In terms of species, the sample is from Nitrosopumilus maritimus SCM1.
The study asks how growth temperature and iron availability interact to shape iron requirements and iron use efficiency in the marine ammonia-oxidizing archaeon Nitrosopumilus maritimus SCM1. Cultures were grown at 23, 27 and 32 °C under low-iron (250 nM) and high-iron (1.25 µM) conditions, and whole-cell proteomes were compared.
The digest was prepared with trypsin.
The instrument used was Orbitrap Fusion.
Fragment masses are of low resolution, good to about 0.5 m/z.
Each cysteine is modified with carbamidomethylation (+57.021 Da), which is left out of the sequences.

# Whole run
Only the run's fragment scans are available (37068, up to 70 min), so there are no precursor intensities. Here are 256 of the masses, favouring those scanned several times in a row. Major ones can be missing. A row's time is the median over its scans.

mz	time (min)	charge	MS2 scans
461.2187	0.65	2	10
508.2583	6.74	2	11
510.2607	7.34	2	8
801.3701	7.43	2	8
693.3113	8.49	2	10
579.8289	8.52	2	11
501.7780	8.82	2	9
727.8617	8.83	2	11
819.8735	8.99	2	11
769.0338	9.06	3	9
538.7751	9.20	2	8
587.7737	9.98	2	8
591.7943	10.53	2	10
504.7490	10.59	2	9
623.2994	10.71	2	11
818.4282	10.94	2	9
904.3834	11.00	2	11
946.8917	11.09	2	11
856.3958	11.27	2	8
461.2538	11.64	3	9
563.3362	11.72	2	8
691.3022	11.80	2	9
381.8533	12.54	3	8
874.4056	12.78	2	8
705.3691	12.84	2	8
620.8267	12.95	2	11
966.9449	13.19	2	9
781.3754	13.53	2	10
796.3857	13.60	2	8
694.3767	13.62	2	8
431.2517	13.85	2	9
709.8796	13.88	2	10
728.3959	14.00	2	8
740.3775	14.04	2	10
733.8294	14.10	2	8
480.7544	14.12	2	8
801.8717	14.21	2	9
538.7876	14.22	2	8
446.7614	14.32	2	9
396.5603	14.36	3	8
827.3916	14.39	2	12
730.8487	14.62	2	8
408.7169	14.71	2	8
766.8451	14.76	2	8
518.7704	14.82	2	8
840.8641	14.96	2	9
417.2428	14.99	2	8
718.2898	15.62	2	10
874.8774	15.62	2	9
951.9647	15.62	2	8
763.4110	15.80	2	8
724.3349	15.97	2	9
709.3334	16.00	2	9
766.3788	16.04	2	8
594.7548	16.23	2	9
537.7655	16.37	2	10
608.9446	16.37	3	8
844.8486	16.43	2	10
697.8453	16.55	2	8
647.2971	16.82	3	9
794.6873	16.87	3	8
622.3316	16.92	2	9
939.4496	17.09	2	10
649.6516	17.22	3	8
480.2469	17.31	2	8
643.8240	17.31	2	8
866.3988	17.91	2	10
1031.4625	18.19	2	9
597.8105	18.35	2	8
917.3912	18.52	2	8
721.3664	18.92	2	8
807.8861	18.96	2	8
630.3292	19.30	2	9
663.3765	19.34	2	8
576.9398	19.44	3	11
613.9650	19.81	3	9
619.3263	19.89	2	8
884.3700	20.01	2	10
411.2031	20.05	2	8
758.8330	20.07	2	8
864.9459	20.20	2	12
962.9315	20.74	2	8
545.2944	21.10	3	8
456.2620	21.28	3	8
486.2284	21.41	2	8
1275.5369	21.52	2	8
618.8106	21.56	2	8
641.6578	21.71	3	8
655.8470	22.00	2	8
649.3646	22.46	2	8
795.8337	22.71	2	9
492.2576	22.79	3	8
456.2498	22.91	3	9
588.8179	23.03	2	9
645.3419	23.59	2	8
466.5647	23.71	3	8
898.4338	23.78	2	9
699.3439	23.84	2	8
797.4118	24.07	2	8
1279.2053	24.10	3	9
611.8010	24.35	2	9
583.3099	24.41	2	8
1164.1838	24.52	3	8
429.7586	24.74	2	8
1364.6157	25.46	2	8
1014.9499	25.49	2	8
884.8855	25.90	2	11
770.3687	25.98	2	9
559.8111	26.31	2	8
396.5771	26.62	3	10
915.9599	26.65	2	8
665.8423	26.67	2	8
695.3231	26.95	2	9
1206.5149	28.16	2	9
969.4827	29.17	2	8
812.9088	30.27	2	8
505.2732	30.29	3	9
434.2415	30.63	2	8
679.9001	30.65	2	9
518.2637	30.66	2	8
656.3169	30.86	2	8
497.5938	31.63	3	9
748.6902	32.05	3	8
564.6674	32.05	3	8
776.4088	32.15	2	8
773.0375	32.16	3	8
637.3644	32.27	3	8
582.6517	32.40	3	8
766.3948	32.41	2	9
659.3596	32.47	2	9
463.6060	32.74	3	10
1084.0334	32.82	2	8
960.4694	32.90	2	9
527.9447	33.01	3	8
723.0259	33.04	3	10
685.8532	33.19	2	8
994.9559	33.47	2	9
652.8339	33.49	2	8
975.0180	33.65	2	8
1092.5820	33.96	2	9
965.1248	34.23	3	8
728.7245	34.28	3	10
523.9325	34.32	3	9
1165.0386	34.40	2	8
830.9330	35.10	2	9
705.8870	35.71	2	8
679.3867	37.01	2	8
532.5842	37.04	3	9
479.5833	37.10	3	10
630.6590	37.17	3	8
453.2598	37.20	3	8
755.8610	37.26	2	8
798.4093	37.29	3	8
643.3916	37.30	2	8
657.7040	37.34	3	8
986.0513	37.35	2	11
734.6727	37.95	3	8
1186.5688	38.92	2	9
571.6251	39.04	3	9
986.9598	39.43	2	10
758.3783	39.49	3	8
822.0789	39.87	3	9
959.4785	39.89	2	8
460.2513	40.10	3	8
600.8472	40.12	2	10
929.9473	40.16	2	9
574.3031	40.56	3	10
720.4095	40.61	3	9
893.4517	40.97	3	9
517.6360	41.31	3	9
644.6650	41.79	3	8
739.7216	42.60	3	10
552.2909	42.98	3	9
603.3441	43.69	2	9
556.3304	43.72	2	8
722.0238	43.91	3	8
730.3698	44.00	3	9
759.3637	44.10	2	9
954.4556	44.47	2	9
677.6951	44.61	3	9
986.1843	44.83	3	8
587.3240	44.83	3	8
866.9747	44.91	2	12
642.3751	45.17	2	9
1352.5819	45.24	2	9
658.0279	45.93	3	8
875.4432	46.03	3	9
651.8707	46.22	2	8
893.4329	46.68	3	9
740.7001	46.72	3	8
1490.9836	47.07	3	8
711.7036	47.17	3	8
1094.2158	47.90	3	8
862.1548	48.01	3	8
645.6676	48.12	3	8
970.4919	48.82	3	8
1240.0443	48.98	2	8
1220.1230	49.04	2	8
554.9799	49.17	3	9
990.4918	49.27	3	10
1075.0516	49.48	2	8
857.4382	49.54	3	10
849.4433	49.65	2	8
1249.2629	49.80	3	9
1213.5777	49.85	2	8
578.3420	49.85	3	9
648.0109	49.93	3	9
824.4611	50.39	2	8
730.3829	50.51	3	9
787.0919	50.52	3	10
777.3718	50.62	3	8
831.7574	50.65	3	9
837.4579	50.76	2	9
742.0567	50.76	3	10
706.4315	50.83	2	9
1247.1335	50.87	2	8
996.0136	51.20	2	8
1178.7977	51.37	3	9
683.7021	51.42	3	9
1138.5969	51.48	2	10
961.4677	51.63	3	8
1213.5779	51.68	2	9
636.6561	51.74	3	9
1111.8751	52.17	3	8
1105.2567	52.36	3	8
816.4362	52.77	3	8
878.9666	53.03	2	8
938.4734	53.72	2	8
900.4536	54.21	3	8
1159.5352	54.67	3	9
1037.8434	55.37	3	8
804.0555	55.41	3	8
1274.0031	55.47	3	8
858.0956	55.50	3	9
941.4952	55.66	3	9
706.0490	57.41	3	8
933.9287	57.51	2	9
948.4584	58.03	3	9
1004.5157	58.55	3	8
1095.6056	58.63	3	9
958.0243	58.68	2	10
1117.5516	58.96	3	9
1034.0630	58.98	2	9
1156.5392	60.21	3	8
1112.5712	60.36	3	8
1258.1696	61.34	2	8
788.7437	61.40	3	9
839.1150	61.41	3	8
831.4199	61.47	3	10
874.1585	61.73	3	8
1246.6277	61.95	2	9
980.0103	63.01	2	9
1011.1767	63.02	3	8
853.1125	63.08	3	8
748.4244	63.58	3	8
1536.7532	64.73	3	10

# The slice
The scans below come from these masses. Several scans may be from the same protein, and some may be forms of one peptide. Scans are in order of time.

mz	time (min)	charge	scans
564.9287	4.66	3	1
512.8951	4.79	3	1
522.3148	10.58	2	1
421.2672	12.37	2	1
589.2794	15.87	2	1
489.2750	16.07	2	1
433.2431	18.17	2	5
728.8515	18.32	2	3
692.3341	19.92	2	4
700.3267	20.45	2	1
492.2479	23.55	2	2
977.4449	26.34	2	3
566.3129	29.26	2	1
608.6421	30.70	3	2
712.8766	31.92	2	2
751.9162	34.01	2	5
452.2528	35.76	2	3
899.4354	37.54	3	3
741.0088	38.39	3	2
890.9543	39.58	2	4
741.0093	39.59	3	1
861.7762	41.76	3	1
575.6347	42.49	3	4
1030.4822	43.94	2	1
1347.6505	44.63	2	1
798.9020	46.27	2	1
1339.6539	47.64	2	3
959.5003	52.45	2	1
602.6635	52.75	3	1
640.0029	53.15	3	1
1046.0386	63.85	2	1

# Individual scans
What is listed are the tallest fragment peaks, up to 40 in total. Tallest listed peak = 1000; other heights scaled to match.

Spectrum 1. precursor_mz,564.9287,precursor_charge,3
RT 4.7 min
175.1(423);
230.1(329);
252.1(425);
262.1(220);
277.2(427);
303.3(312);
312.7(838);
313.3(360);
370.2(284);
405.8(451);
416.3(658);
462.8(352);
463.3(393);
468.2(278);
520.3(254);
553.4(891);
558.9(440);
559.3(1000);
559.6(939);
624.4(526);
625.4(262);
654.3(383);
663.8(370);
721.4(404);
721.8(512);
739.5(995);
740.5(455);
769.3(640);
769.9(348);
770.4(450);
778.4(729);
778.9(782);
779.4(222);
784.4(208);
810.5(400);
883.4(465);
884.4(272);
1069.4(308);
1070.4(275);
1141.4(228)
Fragment ions:
  175.1 y1
  252.1 b2
  277.2 y4++
  303.3 y2
  312.7 y5++
  370.2 y6++
  405.8 y7++
  416.3 y3
  462.8 y8++
  468.2 b4
  520.3 y9++
  553.4 y4
  559.3 parent-H2O+++
  624.4 y5
  625.4 y5 13C
  654.3 b6
  663.8 y12++
  721.4 y13++
  739.5 y6
  740.5 y6 13C
  769.3 b7
  778.4 y14++
  810.5 y7
  883.4 b8
  884.4 b8 13C
  1069.4 b10
Call: HNDTGEDNADAHLKR
Estimated confidence: 0.99
Protein: Secondary thiamine-phosphate synthase enzyme (Nmar_0111, A9A150)

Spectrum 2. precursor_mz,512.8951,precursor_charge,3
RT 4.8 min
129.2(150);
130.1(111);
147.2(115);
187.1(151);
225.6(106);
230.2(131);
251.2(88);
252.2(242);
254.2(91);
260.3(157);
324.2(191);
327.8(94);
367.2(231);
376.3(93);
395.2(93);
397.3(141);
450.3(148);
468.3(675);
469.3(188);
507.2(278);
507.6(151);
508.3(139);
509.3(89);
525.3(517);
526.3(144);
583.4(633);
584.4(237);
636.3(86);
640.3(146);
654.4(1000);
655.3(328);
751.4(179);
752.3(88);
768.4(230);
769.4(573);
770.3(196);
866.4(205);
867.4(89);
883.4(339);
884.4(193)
Compared with scan 1, this peptide measures about 156.10 Da lighter. Recurring here: that scan's b2 and b7. Moved by the same mass: that scan's y2 to 147.2 (y1 here), y3 to 260.3 (y2 here), y4 to 397.3 (y3 here), y5 to 468.3 (y4 here), y6 to 583.4 (y5 here).
Fragment ions:
  129.2 y1-H2O
  147.2 y1
  252.2 b2
  260.3 y2
  327.8 b6++ or y6++
  367.2 b3
  397.3 y3
  450.3 b4-H2O or y4-H2O
  468.3 y4
  469.3 y4 13C
  525.3 b5
  526.3 b5 13C
  583.4 y5
  584.4 y5 13C
  636.3 b6-H2O
  654.4 y6 or b6
  768.4 y7
  769.4 b7
  770.3 b7 13C
  883.4 b8 or y8
Call: HNDTGEDNADAHLK
Estimated confidence: 0.99
Protein: Secondary thiamine-phosphate synthase enzyme (Nmar_0111, A9A150)

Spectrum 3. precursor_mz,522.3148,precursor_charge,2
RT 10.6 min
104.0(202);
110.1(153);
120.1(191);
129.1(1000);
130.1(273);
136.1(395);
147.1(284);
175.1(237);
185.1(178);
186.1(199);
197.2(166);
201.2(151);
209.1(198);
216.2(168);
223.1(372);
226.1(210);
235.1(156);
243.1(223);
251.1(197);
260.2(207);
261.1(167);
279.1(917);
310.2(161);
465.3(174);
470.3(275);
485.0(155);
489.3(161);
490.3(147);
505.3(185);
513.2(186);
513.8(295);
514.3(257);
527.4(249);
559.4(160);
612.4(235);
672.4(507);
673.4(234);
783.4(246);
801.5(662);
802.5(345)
Fragment ions:
  175.1 y1
  226.1 b2-NH3
  243.1 b2
  279.1 b5++
  465.3 y8++
  470.3 y4-H2O
  513.2 parent-H2O++
  559.4 y5
  672.4 y6
  673.4 y6 13C
  783.4 y7-H2O
  801.5 y7
  802.5 y7 13C
Call: NKELATIVR
Estimated confidence: 0.99
Protein: Large ribosomal subunit protein uL30 (rpl30, A9A597)

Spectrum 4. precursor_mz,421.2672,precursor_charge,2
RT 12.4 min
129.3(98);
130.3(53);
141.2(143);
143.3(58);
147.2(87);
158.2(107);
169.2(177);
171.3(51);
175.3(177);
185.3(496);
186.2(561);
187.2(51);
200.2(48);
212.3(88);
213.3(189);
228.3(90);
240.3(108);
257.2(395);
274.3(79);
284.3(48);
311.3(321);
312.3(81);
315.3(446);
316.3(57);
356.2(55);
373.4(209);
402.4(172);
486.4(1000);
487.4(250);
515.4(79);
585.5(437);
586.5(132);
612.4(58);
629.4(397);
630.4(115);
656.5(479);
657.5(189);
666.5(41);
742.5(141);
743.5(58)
Fragment ions:
  158.2 a2 or y1-NH3
  169.2 b2-NH3
  175.3 y1
  186.2 b2
  240.3 b3-NH3
  257.2 b3
  274.3 y2
  373.4 y3
  486.4 y4
  487.4 y4 13C
  585.5 y5
  586.5 y5 13C
  656.5 y6
  657.5 y6 13C
Call: ANAVLVVR
Estimated confidence: 0.99
Protein: Large ribosomal subunit protein uL30 (rpl30, A9A597)

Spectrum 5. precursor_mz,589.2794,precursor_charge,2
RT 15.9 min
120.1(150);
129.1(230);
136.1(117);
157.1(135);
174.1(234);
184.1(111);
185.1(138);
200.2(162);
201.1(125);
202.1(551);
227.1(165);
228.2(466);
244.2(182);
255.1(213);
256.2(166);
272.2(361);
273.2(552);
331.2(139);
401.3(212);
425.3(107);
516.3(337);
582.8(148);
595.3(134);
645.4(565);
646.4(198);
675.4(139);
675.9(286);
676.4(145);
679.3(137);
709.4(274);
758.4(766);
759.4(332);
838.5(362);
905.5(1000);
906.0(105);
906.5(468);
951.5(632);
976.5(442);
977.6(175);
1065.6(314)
Fragment ions:
  120.1 immonium F
  157.1 y1-H2O
  174.1 a2
  184.1 b2-H2O
  185.1 b2-NH3
  202.1 b2
  255.1 b3-H2O
  272.2 y2
  273.2 b3
  401.3 y3
  516.3 y4
  645.4 y5
  646.4 y5 13C
  758.4 y6
  759.4 y6 13C
  905.5 y7
  976.5 y8
  977.6 y8 13C
Call: NSAFLEDEPR
Estimated confidence: 0.99
Protein: Haloacid dehalogenase domain protein hydrolase (Nmar_1556, A9A5X4)

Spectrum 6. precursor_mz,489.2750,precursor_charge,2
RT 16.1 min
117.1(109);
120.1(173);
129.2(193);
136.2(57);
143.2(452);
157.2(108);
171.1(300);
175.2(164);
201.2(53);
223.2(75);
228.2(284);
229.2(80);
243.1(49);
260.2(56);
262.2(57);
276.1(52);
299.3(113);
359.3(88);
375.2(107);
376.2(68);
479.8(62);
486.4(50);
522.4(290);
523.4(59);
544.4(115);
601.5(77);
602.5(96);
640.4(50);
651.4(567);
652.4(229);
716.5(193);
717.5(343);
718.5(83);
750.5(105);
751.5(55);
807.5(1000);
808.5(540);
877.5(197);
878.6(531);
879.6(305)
Fragment ions:
  136.2 immonium Y
  143.2 a2
  157.2 y1-H2O
  171.1 b2
  175.2 y1
  228.2 b3
  299.3 a4
  359.3 y3
  522.4 y4
  523.4 y4 13C
  601.5 b6-H2O
  651.4 y5
  652.4 y5 13C
  750.5 y6
  751.5 y6 13C
  807.5 y7
  808.5 y7 13C
  878.6 y8
  879.6 y8 13C
Call: VAGVEYAIR
Estimated confidence: 0.99
Protein: Aminotransferase (Nmar_0177, A9A1V2)

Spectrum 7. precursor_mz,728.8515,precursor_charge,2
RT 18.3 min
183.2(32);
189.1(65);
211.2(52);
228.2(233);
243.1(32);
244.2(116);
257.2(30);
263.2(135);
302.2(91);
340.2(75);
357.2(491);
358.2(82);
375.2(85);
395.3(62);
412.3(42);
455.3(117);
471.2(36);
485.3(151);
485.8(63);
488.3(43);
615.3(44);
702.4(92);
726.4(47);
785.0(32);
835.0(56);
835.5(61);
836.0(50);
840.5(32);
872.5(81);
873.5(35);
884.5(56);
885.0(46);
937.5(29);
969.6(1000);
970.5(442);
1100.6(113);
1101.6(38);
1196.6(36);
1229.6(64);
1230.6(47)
Fragment ions:
  211.2 b2-NH3
  228.2 b2
  244.2 y2
  357.2 b3
  455.3 y4
  471.2 b4-NH3
  485.3 y9++
  488.3 b4
  615.3 y5
  702.4 y6
  872.5 y8
  873.5 y8 13C
  969.6 y9
  970.5 y9 13C
  1100.6 y10
  1101.6 y10 13C
  1196.6 b11-NH3
  1229.6 y11
  1230.6 y11 13C
Call: LNEMPGLSCPNPK
Estimated confidence: 0.99
Protein: Aminotransferase (Nmar_0177, A9A1V2)

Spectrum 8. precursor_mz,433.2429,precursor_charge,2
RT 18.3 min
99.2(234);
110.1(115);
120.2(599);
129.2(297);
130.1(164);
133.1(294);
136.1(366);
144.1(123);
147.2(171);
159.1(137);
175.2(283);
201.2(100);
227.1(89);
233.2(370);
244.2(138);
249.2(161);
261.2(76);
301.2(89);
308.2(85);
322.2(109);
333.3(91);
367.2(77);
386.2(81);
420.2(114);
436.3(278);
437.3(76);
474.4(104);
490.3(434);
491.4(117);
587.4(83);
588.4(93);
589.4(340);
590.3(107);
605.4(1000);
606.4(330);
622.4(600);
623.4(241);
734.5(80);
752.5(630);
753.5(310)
Fragment ions:
  120.2 immonium F
  175.2 y1
  233.2 a2
  261.2 b2
  490.3 y4
  491.4 y4 13C
  587.4 y5-H2O
  588.4 y5-NH3
  605.4 y5
  606.4 y5 13C
  734.5 y6-H2O
  752.5 y6
  753.5 y6 13C
Call: IFDTTLR
Estimated confidence: 0.60
Could also be: LFDKQSK (0.25)
More than one sequence is compatible with the scan.

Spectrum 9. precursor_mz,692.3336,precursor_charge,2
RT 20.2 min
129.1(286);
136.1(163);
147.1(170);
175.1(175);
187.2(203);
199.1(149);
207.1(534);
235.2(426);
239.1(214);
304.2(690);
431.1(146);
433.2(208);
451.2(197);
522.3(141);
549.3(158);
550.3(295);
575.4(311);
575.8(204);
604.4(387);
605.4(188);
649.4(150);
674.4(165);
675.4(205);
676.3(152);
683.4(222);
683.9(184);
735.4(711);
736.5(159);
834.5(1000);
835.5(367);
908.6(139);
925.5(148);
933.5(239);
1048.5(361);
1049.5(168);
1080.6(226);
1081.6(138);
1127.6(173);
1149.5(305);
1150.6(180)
Fragment ions:
  175.1 y1
  207.1 a2
  235.2 b2
  304.2 y2
  433.2 b4-H2O
  451.2 b4
  522.3 a5
  550.3 b5
  575.4 y10++
  604.4 y5
  605.4 y5 13C
  649.4 b6
  683.4 parent-H2O++
  735.4 y6
  736.5 y6 13C
  834.5 y7
  835.5 y7 13C
  933.5 y8
  1048.5 y9
  1049.5 y9 13C
  1080.6 b10
  1081.6 b10 13C
  1149.5 y10
  1150.6 y10 13C
Call: SFTDVVMGKDER
Estimated confidence: 0.99
Protein: Branched-chain-amino-acid aminotransferase (ilvE, A9A1W7)

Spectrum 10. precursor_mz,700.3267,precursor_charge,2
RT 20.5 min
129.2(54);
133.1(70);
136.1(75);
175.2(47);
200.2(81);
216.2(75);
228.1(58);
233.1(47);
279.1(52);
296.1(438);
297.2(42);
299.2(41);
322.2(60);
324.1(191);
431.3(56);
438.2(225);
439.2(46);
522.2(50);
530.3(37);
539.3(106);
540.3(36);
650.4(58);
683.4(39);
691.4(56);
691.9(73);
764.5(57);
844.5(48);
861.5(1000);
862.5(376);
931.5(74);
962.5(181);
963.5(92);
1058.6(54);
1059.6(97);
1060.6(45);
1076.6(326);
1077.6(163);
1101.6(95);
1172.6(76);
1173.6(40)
Fragment ions:
  133.1 a1
  136.1 immonium Y
  175.2 y1
  296.1 a2
  322.2 y2
  324.1 b2
  431.3 y8++
  438.2 b3
  439.2 b3 13C
  522.2 b4-NH3
  539.3 b4
  540.3 b4 13C
  650.4 y6
  691.4 parent-H2O++
  764.5 y7
  844.5 y8-NH3
  861.5 y8
  862.5 y8 13C
  962.5 y9
  963.5 y9 13C
  1058.6 y10-H2O
  1059.6 y10-NH3
  1076.6 y10
  1077.6 y10 13C
Call: CYNTPNGSAIFR
Estimated confidence: 0.99
Protein: Branched-chain-amino-acid aminotransferase (ilvE, A9A1W7)

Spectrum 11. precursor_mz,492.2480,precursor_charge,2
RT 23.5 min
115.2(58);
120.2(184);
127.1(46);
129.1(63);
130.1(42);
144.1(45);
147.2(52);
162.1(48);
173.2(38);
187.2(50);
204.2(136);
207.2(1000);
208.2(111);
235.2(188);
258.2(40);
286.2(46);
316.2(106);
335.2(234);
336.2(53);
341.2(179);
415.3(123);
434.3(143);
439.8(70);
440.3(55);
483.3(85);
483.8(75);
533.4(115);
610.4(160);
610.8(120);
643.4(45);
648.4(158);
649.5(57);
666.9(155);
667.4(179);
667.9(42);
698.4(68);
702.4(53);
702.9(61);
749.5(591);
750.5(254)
Against scan 9, the neutral mass is about 400.17 Da lighter. Recurring here: that scan's b2. Shifted by that mass: scan 9's y5 to 204.2 (y2 here), y6 to 335.2 (y3 here), y7 to 434.3 (y4 here), y8 to 533.4 (y5 here), y9 to 648.4 (y6 here).
Fragment ions:
  120.2 immonium F
  129.1 y1-H2O
  147.2 y1
  187.2 y2-NH3
  204.2 y2
  207.2 a2
  235.2 b2
  335.2 y3
  336.2 b3
  434.3 y4
  439.8 y8-H2O++
  483.3 parent-H2O++
  533.4 y5
  648.4 y6
  749.5 y7
  750.5 y7 13C
Call: SFTDVVMGK
Estimated confidence: 0.99
Protein: Branched-chain-amino-acid aminotransferase (ilvE, A9A1W7)

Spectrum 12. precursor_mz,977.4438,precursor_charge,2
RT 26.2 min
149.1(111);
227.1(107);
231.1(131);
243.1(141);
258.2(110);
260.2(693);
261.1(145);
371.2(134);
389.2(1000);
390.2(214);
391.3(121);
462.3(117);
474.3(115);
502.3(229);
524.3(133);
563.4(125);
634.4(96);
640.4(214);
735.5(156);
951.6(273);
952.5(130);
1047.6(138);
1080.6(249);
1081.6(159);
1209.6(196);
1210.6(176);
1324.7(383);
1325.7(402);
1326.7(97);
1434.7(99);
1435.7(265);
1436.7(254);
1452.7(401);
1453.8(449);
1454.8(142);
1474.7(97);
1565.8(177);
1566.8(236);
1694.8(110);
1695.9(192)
Fragment ions:
  243.1 b2-NH3
  260.2 b2
  371.2 b3-H2O
  389.2 b3
  390.2 b3 13C
  391.3 y3
  462.3 y4
  474.3 a4
  502.3 b4
  563.4 y5
  634.4 y6
  735.5 y7
  951.6 y9
  952.5 y9 13C
  1080.6 y10
  1081.6 y10 13C
  1209.6 y11
  1210.6 y11 13C
  1324.7 y12
  1434.7 y13-H2O
  1435.7 y13-NH3
  1436.7 y13-NH3 13C
  1452.7 y13
  1453.8 y13 13C
  1474.7 b13-H2O
  1565.8 y14
  1694.8 y15
Call: MQEIQDEETDTATAMLK
Estimated confidence: 0.98
Protein: UspA domain protein (Nmar_1274, A9A1J1)

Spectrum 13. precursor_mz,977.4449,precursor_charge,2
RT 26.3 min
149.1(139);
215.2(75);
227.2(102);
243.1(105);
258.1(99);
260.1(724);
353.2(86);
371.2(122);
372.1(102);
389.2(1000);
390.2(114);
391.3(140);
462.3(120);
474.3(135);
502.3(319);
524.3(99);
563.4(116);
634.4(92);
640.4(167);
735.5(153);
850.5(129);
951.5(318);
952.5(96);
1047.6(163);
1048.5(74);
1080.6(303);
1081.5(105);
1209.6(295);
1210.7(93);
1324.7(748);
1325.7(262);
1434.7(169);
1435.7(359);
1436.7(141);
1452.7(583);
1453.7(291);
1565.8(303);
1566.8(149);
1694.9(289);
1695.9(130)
Same precursor as scan 12 and at about the same time. Recurring here: that scan's y7, y9, y10, y11, y12, y13, y14 and y15.
Fragment ions:
  243.1 b2-NH3
  260.1 b2
  371.2 b3-H2O
  389.2 b3
  390.2 b3 13C
  391.3 y3
  462.3 y4
  474.3 a4
  502.3 b4
  563.4 y5
  634.4 y6
  735.5 y7
  850.5 y8
  951.5 y9
  952.5 y9 13C
  1080.6 y10
  1081.5 y10 13C
  1209.6 y11
  1210.7 y11 13C
  1324.7 y12
  1325.7 y12 13C
  1434.7 y13-H2O
  1435.7 y13-NH3
  1436.7 y13-NH3 13C
  1452.7 y13
  1453.7 y13 13C
  1565.8 y14
  1566.8 y14 13C
  1694.9 y15
  1695.9 y15 13C
Call: MQEIQDEETDTATAMLK
Estimated confidence: 0.99
Protein: UspA domain protein (Nmar_1274, A9A1J1)

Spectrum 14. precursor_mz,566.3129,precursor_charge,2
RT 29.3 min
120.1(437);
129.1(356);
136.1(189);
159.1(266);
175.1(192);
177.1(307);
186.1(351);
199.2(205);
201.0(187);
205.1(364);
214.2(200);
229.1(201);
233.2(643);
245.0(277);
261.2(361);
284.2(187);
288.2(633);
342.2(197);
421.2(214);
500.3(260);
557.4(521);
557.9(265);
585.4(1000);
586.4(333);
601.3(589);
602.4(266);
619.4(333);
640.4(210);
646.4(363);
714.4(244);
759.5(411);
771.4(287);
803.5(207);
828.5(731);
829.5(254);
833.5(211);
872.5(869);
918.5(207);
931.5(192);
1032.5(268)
Fragment ions:
  120.1 immonium F
  175.1 y1
  177.1 a2
  205.1 b2
  288.2 y2
  500.3 y4
  557.4 parent-H2O++
  601.3 y5
  602.4 y5 13C
  714.4 y6
  828.5 y7
  829.5 y7 13C
Call: GFVNITPDIR
Estimated confidence: 0.99
Protein: Secondary thiamine-phosphate synthase enzyme (Nmar_0111, A9A150)

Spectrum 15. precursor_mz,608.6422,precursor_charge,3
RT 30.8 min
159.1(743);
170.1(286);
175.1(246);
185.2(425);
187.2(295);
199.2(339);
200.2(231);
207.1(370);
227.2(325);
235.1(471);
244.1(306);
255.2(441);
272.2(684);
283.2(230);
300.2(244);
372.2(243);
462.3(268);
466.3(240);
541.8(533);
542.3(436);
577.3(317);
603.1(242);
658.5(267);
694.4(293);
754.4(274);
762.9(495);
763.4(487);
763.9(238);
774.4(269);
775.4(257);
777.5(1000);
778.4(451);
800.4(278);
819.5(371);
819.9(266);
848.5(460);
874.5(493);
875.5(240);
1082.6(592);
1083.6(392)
Fragment ions:
  159.1 immonium W
  175.1 y1
  272.2 a2
  300.2 b2
  466.3 y3
  541.8 y9++
  577.3 y10++
  762.9 y13++
  777.5 y6
  778.4 y6 13C
  819.5 y14++
  848.5 y7
  1082.6 y9
  1083.6 y9 13C
Call: WLEELAPHAPVDQYR
Estimated confidence: 0.99
Protein: Secondary thiamine-phosphate synthase enzyme (Nmar_0111, A9A150)

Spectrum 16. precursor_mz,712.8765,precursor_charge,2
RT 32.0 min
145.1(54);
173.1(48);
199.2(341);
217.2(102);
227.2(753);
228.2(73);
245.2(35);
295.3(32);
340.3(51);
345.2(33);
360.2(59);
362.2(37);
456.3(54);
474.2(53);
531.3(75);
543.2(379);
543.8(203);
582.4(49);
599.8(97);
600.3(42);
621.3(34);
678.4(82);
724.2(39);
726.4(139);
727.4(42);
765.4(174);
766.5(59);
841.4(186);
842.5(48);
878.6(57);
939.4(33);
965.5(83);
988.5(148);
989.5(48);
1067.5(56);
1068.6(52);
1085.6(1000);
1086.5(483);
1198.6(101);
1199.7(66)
Fragment ions:
  199.2 a2
  227.2 b2
  340.3 b3
  345.2 y3-NH3
  362.2 y3
  543.2 y10++
  582.4 y5
  599.8 y11++
  726.4 y7
  727.4 y7 13C
  841.4 y8
  842.5 y8 13C
  988.5 y9
  989.5 y9 13C
  1067.5 y10-H2O
  1085.6 y10
  1086.5 y10 13C
  1198.6 y11
  1199.7 y11 13C
Call: ILIPFDGSGYSQK
Estimated confidence: 0.99
Protein: UspA domain protein (Nmar_1274, A9A1J1)

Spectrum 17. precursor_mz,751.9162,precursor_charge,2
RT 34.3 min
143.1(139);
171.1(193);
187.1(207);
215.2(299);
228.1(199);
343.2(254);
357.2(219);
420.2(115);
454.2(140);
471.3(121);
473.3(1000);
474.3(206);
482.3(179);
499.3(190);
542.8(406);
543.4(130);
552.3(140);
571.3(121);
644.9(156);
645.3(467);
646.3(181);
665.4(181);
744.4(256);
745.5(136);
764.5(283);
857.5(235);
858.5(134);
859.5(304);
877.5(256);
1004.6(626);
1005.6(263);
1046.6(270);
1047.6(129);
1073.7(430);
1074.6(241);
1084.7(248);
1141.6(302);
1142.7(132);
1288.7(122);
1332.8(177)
Fragment ions:
  143.1 a2
  171.1 b2
  228.1 b3
  343.2 b4
  420.2 y4-H2O
  499.3 a6
  552.3 y5
  665.4 y6
  764.5 y7
  859.5 y8-H2O
  877.5 y8
  1073.7 y10
  1074.6 y10 13C
  1332.8 y13
Call: VAGDSPVIVLNGFSK
Estimated confidence: 0.99
Protein: Aminotransferase (Nmar_0177, A9A1V2)

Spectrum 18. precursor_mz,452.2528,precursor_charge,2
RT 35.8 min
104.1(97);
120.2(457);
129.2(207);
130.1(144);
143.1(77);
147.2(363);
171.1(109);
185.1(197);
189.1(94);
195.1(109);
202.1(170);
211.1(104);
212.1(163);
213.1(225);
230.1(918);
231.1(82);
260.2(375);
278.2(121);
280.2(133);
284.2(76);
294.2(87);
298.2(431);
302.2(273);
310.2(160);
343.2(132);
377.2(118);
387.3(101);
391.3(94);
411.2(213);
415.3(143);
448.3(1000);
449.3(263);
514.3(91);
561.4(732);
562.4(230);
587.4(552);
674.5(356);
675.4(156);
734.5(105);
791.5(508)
Fragment ions:
  104.1 immonium M
  129.2 y1-H2O
  147.2 y1
  202.1 a2
  212.1 b2-H2O
  213.1 b2-NH3
  230.1 b2
  260.2 y2
  343.2 b3
  391.3 y3
  448.3 y4
  449.3 y4 13C
  561.4 y5
  562.4 y5 13C
  674.5 y6
  675.4 y6 13C
Call: DNLLGMLK
Estimated confidence: 0.99
Protein: Large ribosomal subunit protein uL30 (rpl30, A9A597)

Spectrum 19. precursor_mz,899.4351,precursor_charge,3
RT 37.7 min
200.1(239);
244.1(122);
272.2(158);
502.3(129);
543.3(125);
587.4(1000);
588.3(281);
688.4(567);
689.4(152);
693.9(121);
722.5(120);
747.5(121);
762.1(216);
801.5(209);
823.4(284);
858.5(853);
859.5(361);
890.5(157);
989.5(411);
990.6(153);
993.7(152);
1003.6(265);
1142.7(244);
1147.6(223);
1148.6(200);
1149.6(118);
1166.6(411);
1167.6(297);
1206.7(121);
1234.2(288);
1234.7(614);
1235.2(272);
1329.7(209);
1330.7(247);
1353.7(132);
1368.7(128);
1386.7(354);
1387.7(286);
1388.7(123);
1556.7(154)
Fragment ions:
  244.1 y2-NH3
  272.2 b2-H2O
  502.3 b8++
  587.4 y5
  588.3 y5 13C
  688.4 y6
  689.4 y6 13C
  693.9 b11++
  722.5 b5
  801.5 y7
  858.5 y8
  859.5 y8 13C
  989.5 y9
  990.6 y9 13C
  1003.6 b8
  1147.6 y11
  1166.6 b9
  1167.6 b9 13C
  1329.7 b10
  1368.7 b11-H2O
  1386.7 b11
  1387.7 b11 13C
Call: ECYIRPLAYYGYGTMGLTPTQNK
Estimated confidence: 0.99
Protein: Branched-chain-amino-acid aminotransferase (ilvE, A9A1W7)

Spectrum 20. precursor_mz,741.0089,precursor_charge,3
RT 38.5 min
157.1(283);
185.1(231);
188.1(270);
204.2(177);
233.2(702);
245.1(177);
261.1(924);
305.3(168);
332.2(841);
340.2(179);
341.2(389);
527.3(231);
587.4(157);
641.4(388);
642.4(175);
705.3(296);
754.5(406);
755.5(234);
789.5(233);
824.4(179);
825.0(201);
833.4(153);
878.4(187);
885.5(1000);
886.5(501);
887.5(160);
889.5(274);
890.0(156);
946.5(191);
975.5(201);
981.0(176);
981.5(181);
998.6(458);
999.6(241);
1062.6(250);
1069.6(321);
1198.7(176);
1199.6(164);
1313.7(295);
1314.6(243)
Fragment ions:
  204.2 y2
  233.2 a2
  261.1 b2
  332.2 b3
  341.2 y3
  527.3 y4
  641.4 y5
  642.4 y5 13C
  754.5 y6
  755.5 y6 13C
  824.4 y14++
  885.5 y7
  886.5 y7 13C
  981.0 y17++
  998.6 y8
  999.6 y8 13C
  1069.6 y9
  1198.7 y10
  1199.6 y10 13C
  1313.7 y11
  1314.6 y11 13C
Call: MEALENGYDEAIMLNWHGK
Estimated confidence: 0.99
Protein: Branched-chain-amino-acid aminotransferase (ilvE, A9A1W7)

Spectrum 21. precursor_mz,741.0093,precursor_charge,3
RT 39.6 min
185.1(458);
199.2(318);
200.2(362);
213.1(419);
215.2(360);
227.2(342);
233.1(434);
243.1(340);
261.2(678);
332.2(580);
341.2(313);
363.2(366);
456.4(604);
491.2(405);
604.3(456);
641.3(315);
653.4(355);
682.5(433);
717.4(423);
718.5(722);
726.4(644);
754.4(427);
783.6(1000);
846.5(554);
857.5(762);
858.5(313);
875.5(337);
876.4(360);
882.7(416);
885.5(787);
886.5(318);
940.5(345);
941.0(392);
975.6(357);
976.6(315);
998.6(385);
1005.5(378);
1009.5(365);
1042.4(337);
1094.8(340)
The same precursor as scan 20. The peaks in common include scan 20's b2, b3, y3, y5, y6, y7 and y8.
Fragment ions:
  233.1 a2
  243.1 b2-H2O
  261.2 b2
  332.2 b3
  341.2 y3
  641.3 y5
  754.4 y6
  885.5 y7
  886.5 y7 13C
  941.0 b16++
  998.6 y8
  1009.5 b17++
Call: MEALENGYDEAIMLNWHGK
Estimated confidence: 0.90
Protein: Branched-chain-amino-acid aminotransferase (ilvE, A9A1W7)

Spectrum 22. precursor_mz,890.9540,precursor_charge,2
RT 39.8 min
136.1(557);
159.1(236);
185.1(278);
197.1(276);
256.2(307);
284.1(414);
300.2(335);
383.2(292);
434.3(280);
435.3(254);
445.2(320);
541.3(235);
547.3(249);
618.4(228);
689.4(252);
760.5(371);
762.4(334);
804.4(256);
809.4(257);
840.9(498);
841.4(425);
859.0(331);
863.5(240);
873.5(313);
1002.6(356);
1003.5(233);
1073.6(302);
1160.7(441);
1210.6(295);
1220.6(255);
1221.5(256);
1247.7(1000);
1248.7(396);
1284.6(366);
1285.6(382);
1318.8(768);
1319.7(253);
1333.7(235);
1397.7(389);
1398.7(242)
Fragment ions:
  136.1 immonium Y
  300.2 b3
  434.3 y4
  445.2 b4-H2O
  547.3 y5
  618.4 y6
  689.4 y7
  760.5 y8
  873.5 y9
  1002.6 y10
  1073.6 y11
  1160.7 y12
  1247.7 y13
  1248.7 y13 13C
  1318.8 y14
  1319.7 y14 13C
Call: ELGYASSAELAAALTEGK
Estimated confidence: 0.99
Protein: Large ribosomal subunit protein uL30 (rpl30, A9A597)

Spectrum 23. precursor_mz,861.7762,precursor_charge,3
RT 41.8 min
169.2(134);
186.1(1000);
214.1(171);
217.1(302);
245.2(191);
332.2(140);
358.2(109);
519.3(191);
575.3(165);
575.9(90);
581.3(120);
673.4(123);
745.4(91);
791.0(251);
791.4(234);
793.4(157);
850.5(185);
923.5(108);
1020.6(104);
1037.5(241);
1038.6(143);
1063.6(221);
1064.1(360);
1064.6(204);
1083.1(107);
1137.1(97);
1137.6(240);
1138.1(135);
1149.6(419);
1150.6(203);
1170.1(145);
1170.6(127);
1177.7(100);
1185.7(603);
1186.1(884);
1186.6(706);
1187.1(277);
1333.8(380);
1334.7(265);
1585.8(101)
Fragment ions:
  186.1 a2
  214.1 b2
  575.3 y11++
  581.3 y5
  791.0 y22+++
  793.4 y7
  850.5 y8
  1063.6 y20++
  1137.1 y21++
  1149.6 y11
  1150.6 y11 13C
  1185.7 y22++
  1333.8 y13
  1334.7 y13 13C
Call: NVPFSLEVIHNPSPSDGIVSFAEK
Estimated confidence: 0.90
Protein: UspA domain protein (Nmar_1274, A9A1J1)

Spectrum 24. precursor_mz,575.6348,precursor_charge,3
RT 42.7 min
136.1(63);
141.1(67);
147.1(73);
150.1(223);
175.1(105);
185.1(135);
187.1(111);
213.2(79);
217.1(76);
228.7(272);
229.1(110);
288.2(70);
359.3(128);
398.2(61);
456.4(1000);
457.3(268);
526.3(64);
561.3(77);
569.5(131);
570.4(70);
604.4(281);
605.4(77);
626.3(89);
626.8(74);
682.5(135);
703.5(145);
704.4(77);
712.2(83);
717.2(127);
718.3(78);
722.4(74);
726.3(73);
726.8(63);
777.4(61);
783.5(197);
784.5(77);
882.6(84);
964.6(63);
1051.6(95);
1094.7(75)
Fragment ions:
  136.1 immonium Y
  147.1 y1
  398.2 b4
  526.3 y9++
  604.4 y5
  605.4 y5 13C
  703.5 y6
  704.4 y6 13C
  964.6 y8
  1051.6 y9
Call: GPQDYISNFVSEIKK
Estimated confidence: 0.99
Protein: Aminotransferase (Nmar_0177, A9A1V2)

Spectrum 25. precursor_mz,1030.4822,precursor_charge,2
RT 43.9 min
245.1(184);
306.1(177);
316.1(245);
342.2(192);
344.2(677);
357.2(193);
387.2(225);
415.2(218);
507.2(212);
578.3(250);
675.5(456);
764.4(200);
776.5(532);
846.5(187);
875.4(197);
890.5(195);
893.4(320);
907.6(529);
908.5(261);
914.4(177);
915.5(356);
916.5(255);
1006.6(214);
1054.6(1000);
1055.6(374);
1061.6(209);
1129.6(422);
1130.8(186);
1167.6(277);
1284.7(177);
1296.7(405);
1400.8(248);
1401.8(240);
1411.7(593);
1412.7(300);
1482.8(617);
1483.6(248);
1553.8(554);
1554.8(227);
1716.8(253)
Fragment ions:
  316.1 a3
  344.2 b3
  507.2 b4
  578.3 b5
  675.5 y7
  764.4 b7
  776.5 y8
  875.4 b8-H2O
  890.5 y9-NH3
  893.4 b8
  907.6 y9
  908.5 y9 13C
  915.5 y17++
  1006.6 b9
  1054.6 y10
  1055.6 y10 13C
  1167.6 y11
  1284.7 b11
  1296.7 y12
  1411.7 y13
  1412.7 y13 13C
  1482.8 y14
  1553.8 y15
  1554.8 y15 13C
  1716.8 y16
Call: DDLYAADEIFMTGTAAEVK
Estimated confidence: 0.99
Protein: Branched-chain-amino-acid aminotransferase (ilvE, A9A1W7)

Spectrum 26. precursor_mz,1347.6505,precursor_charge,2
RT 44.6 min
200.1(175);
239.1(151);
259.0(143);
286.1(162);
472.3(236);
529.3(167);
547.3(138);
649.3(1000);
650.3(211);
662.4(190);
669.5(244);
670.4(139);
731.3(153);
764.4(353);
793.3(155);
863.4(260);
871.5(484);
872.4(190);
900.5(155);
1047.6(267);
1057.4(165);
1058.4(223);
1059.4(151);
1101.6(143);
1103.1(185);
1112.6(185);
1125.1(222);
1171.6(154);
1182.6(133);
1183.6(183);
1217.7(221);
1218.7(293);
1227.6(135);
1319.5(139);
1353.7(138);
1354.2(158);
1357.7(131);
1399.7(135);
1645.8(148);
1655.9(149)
Fragment ions:
  529.3 b5-H2O
  547.3 b5
  669.5 y6
  670.4 y6 13C
  1319.5 b12
  1357.7 y12-H2O
Call: GM[Oxidation]QVDYLNIGDPVQFGFQPPDNVK
Estimated confidence: 0.60
Protein: Aminotransferase (Nmar_0177, A9A1V2), if the peptide is right

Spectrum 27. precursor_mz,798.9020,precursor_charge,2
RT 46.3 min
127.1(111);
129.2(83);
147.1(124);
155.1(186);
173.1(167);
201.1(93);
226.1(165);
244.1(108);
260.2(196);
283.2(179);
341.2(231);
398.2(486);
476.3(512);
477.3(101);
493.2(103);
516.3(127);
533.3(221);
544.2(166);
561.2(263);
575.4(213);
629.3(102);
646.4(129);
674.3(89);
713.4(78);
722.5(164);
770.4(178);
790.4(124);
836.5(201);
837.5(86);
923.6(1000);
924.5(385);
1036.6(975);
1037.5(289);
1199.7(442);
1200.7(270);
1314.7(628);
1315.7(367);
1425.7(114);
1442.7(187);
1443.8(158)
Compared with scan 24, this peptide measures about 128.09 Da lighter. Recurring here: scan 24's b4 and y1. Shifted by that mass: scan 24's y5 to 476.3 (y4 here), y6 to 575.4 (y5 here), y8 to 836.5 (y7 here), y9 to 923.6 (y8 here).
Fragment ions:
  127.1 a2
  129.2 y1-H2O
  147.1 y1
  155.1 b2
  260.2 y2
  283.2 b3
  398.2 b4
  476.3 y4
  477.3 y4 13C
  533.3 a5
  544.2 b5-NH3
  561.2 b5
  575.4 y5
  646.4 a6
  674.3 b6
  722.5 y6
  770.4 y13++
  836.5 y7
  837.5 y7 13C
  923.6 y8
  924.5 y8 13C
  1036.6 y9
  1037.5 y9 13C
  1199.7 y10
  1200.7 y10 13C
  1314.7 y11
  1315.7 y11 13C
  1425.7 y12-NH3
  1442.7 y12
  1443.8 y12 13C
Call: GPQDYISNFVSEIK
Estimated confidence: 0.99
Protein: Aminotransferase (Nmar_0177, A9A1V2)

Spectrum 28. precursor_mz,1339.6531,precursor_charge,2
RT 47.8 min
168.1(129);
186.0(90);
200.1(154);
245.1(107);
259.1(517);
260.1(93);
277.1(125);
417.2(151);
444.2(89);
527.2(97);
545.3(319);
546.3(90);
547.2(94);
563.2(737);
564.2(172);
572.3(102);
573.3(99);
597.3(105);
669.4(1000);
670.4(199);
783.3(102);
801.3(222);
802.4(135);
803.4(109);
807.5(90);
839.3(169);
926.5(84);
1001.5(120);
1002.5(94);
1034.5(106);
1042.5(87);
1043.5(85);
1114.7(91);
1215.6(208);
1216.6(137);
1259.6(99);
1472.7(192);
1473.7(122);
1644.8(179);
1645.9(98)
Fragment ions:
  572.3 y5
  669.4 y6
  670.4 y6 13C
  807.5 b7
  926.5 y8-H2O
  1001.5 y9
  1002.5 y9 13C
  1034.5 b9
  1259.6 y11-NH3
  1472.7 y13
  1473.7 y13 13C
  1644.8 y15
  1645.9 y15 13C
Call: GMQVDYLNIGDPVQFGFQPPDNVK
Estimated confidence: 0.90
Protein: Aminotransferase (Nmar_0177, A9A1V2)

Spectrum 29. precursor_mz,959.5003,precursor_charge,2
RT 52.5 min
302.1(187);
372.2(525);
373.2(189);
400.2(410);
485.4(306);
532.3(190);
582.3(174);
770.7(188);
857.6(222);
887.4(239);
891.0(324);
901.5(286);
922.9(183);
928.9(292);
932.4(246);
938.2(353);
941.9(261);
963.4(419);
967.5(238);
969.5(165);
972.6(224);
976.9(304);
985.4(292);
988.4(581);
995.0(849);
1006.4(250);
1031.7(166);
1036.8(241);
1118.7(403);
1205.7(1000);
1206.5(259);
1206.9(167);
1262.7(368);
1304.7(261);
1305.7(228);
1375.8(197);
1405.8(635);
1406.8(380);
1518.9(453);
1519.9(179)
Fragment ions:
  302.1 b3
  400.2 y3-NH3
  1262.7 y11
  1375.8 y12
Call: DSVIQIIEENGGFVIER
Estimated confidence: 0.90
Protein: Branched-chain-amino-acid aminotransferase (ilvE, A9A1W7)

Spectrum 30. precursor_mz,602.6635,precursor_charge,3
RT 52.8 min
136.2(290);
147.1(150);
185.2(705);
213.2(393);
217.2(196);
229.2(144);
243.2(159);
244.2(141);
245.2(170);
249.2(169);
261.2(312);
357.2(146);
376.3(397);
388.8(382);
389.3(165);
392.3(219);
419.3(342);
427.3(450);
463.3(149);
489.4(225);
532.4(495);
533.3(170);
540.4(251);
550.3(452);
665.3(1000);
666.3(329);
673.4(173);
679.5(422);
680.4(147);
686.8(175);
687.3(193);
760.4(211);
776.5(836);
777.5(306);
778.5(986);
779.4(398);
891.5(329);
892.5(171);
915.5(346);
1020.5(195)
Fragment ions:
  136.2 immonium Y
  147.1 y1
  185.2 a2
  213.2 b2
  243.2 y2-H2O
  245.2 b4++
  261.2 y2
  376.3 b3
  392.3 y3
  463.3 y4
  489.4 b4
  550.3 y5
  665.3 y6
  666.3 y6 13C
  673.4 b6
  760.4 y7-H2O
  778.5 y7
  779.4 y7 13C
  891.5 y8
  892.5 y8 13C
  915.5 b8
  1020.5 y9
Call: LVYLPSLEILDSAMNK
Estimated confidence: 0.99
Protein: Aminotransferase (Nmar_0177, A9A1V2)

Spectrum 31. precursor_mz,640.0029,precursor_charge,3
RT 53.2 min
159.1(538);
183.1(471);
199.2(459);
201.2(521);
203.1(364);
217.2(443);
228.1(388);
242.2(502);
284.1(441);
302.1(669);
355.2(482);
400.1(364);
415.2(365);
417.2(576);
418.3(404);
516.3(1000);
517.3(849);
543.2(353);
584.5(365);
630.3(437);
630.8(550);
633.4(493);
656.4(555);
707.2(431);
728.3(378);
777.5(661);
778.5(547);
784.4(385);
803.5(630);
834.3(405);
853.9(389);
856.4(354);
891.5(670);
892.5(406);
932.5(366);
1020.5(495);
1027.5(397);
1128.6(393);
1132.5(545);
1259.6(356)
Fragment ions:
  203.1 b2
  284.1 b3-H2O
  302.1 b3
  415.2 b4
  417.2 y3
  516.3 y4
  543.2 b5
  656.4 b6
  777.5 y7
  891.5 y8
  892.5 y8 13C
  1020.5 y9
  1027.5 b9
Call: DSVIQIIEENGGFVIER
Estimated confidence: 0.99
Protein: Branched-chain-amino-acid aminotransferase (ilvE, A9A1W7)

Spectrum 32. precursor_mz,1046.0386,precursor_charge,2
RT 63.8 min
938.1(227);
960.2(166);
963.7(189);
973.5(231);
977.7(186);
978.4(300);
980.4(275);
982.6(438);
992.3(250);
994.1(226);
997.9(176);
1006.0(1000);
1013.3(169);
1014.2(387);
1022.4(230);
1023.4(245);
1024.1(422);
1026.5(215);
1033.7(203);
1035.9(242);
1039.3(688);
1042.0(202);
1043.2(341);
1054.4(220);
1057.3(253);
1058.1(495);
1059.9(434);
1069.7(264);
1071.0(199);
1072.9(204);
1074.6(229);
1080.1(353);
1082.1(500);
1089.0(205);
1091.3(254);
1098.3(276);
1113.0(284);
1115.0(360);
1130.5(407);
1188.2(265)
Fragment ions: no assignments
Call: LFADSGVEMILESINDIPK
Estimated confidence: 0.60
Protein: Haloacid dehalogenase domain protein hydrolase (Nmar_1556, A9A5X4), if the peptide is right

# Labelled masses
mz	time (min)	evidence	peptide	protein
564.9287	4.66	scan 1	HNDTGEDNADAHLKR	Secondary thiamine-phosphate synthase enzyme (A9A150)
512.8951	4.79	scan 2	HNDTGEDNADAHLK	Secondary thiamine-phosphate synthase enzyme (A9A150)
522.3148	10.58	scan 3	NKELATIVR	rpl30
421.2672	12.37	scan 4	ANAVLVVR	rpl30
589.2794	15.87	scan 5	NSAFLEDEPR	Haloacid dehalogenase domain protein hydrolase (A9A5X4)
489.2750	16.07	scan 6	VAGVEYAIR	Aminotransferase (A9A1V2)
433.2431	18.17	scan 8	IFDTTLR (uncertain)	-
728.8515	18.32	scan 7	LNEMPGLSCPNPK	Aminotransferase (A9A1V2)
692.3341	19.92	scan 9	SFTDVVMGKDER	ilvE
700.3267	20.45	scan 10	CYNTPNGSAIFR	ilvE
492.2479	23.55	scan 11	SFTDVVMGK	ilvE
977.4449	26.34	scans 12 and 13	MQEIQDEETDTATAMLK	UspA domain protein (A9A1J1)
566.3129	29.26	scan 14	GFVNITPDIR	Secondary thiamine-phosphate synthase enzyme (A9A150)
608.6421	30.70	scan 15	WLEELAPHAPVDQYR	Secondary thiamine-phosphate synthase enzyme (A9A150)
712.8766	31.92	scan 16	ILIPFDGSGYSQK	UspA domain protein (A9A1J1)
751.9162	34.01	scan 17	VAGDSPVIVLNGFSK	Aminotransferase (A9A1V2)
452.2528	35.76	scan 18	DNLLGMLK	rpl30
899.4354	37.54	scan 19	ECYIRPLAYYGYGTMGLTPTQNK	ilvE
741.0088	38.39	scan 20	MEALENGYDEAIMLNWHGK	ilvE
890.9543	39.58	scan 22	ELGYASSAELAAALTEGK	rpl30
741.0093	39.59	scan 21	MEALENGYDEAIMLNWHGK	ilvE
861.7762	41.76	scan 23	NVPFSLEVIHNPSPSDGIVSFAEK	UspA domain protein (A9A1J1)
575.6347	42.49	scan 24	GPQDYISNFVSEIKK	Aminotransferase (A9A1V2)
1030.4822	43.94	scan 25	DDLYAADEIFMTGTAAEVK	ilvE
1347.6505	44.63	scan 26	GM[Oxidation]QVDYLNIGDPVQFGFQPPDNVK (uncertain)	Aminotransferase (A9A1V2), if the peptide is right
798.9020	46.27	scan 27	GPQDYISNFVSEIK	Aminotransferase (A9A1V2)
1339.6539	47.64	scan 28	GMQVDYLNIGDPVQFGFQPPDNVK	Aminotransferase (A9A1V2)
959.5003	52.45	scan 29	DSVIQIIEENGGFVIER	ilvE
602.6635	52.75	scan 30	LVYLPSLEILDSAMNK	Aminotransferase (A9A1V2)
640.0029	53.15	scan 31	DSVIQIIEENGGFVIER	ilvE
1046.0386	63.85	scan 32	LFADSGVEMILESINDIPK (uncertain)	Haloacid dehalogenase domain protein hydrolase (A9A5X4), if the peptide is right

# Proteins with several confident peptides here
- Scans 1, 2, 14 and 15: 4 peptides of Secondary thiamine-phosphate synthase enzyme (Nmar_0111, A9A150). These scans cover residues 28-37 and 77-106 of its 150 residues.
- Scans 3, 4, 18 and 22: 4 peptides of Large ribosomal subunit protein uL30 (rpl30, A9A597). These scans cover residues 2-9, 42-49, 88-105 and 144-152 of its 155 residues.
- Scans 6, 7, 17, 24, 27, 28 and 30: 7 peptides of Aminotransferase (Nmar_0177, A9A1V2). These scans cover residues 7-15, 28-51, 220-234, 285-299, 308-320 and 369-384 of its 391 residues. Scan 26 may belong here too.
- Scans 9, 10, 11, 19, 20, 21, 25, 29 and 31: 7 peptides of Branched-chain-amino-acid aminotransferase (ilvE, A9A1W7). These scans cover residues 40-51, 92-114, 170-188, 221-237, 242-260 and 285-296 of its 304 residues.
- Scans 12, 13, 16 and 23: 3 peptides of UspA domain protein (Nmar_1274, A9A1J1). These scans cover residues 4-16, 53-69 and 79-102 of its 145 residues.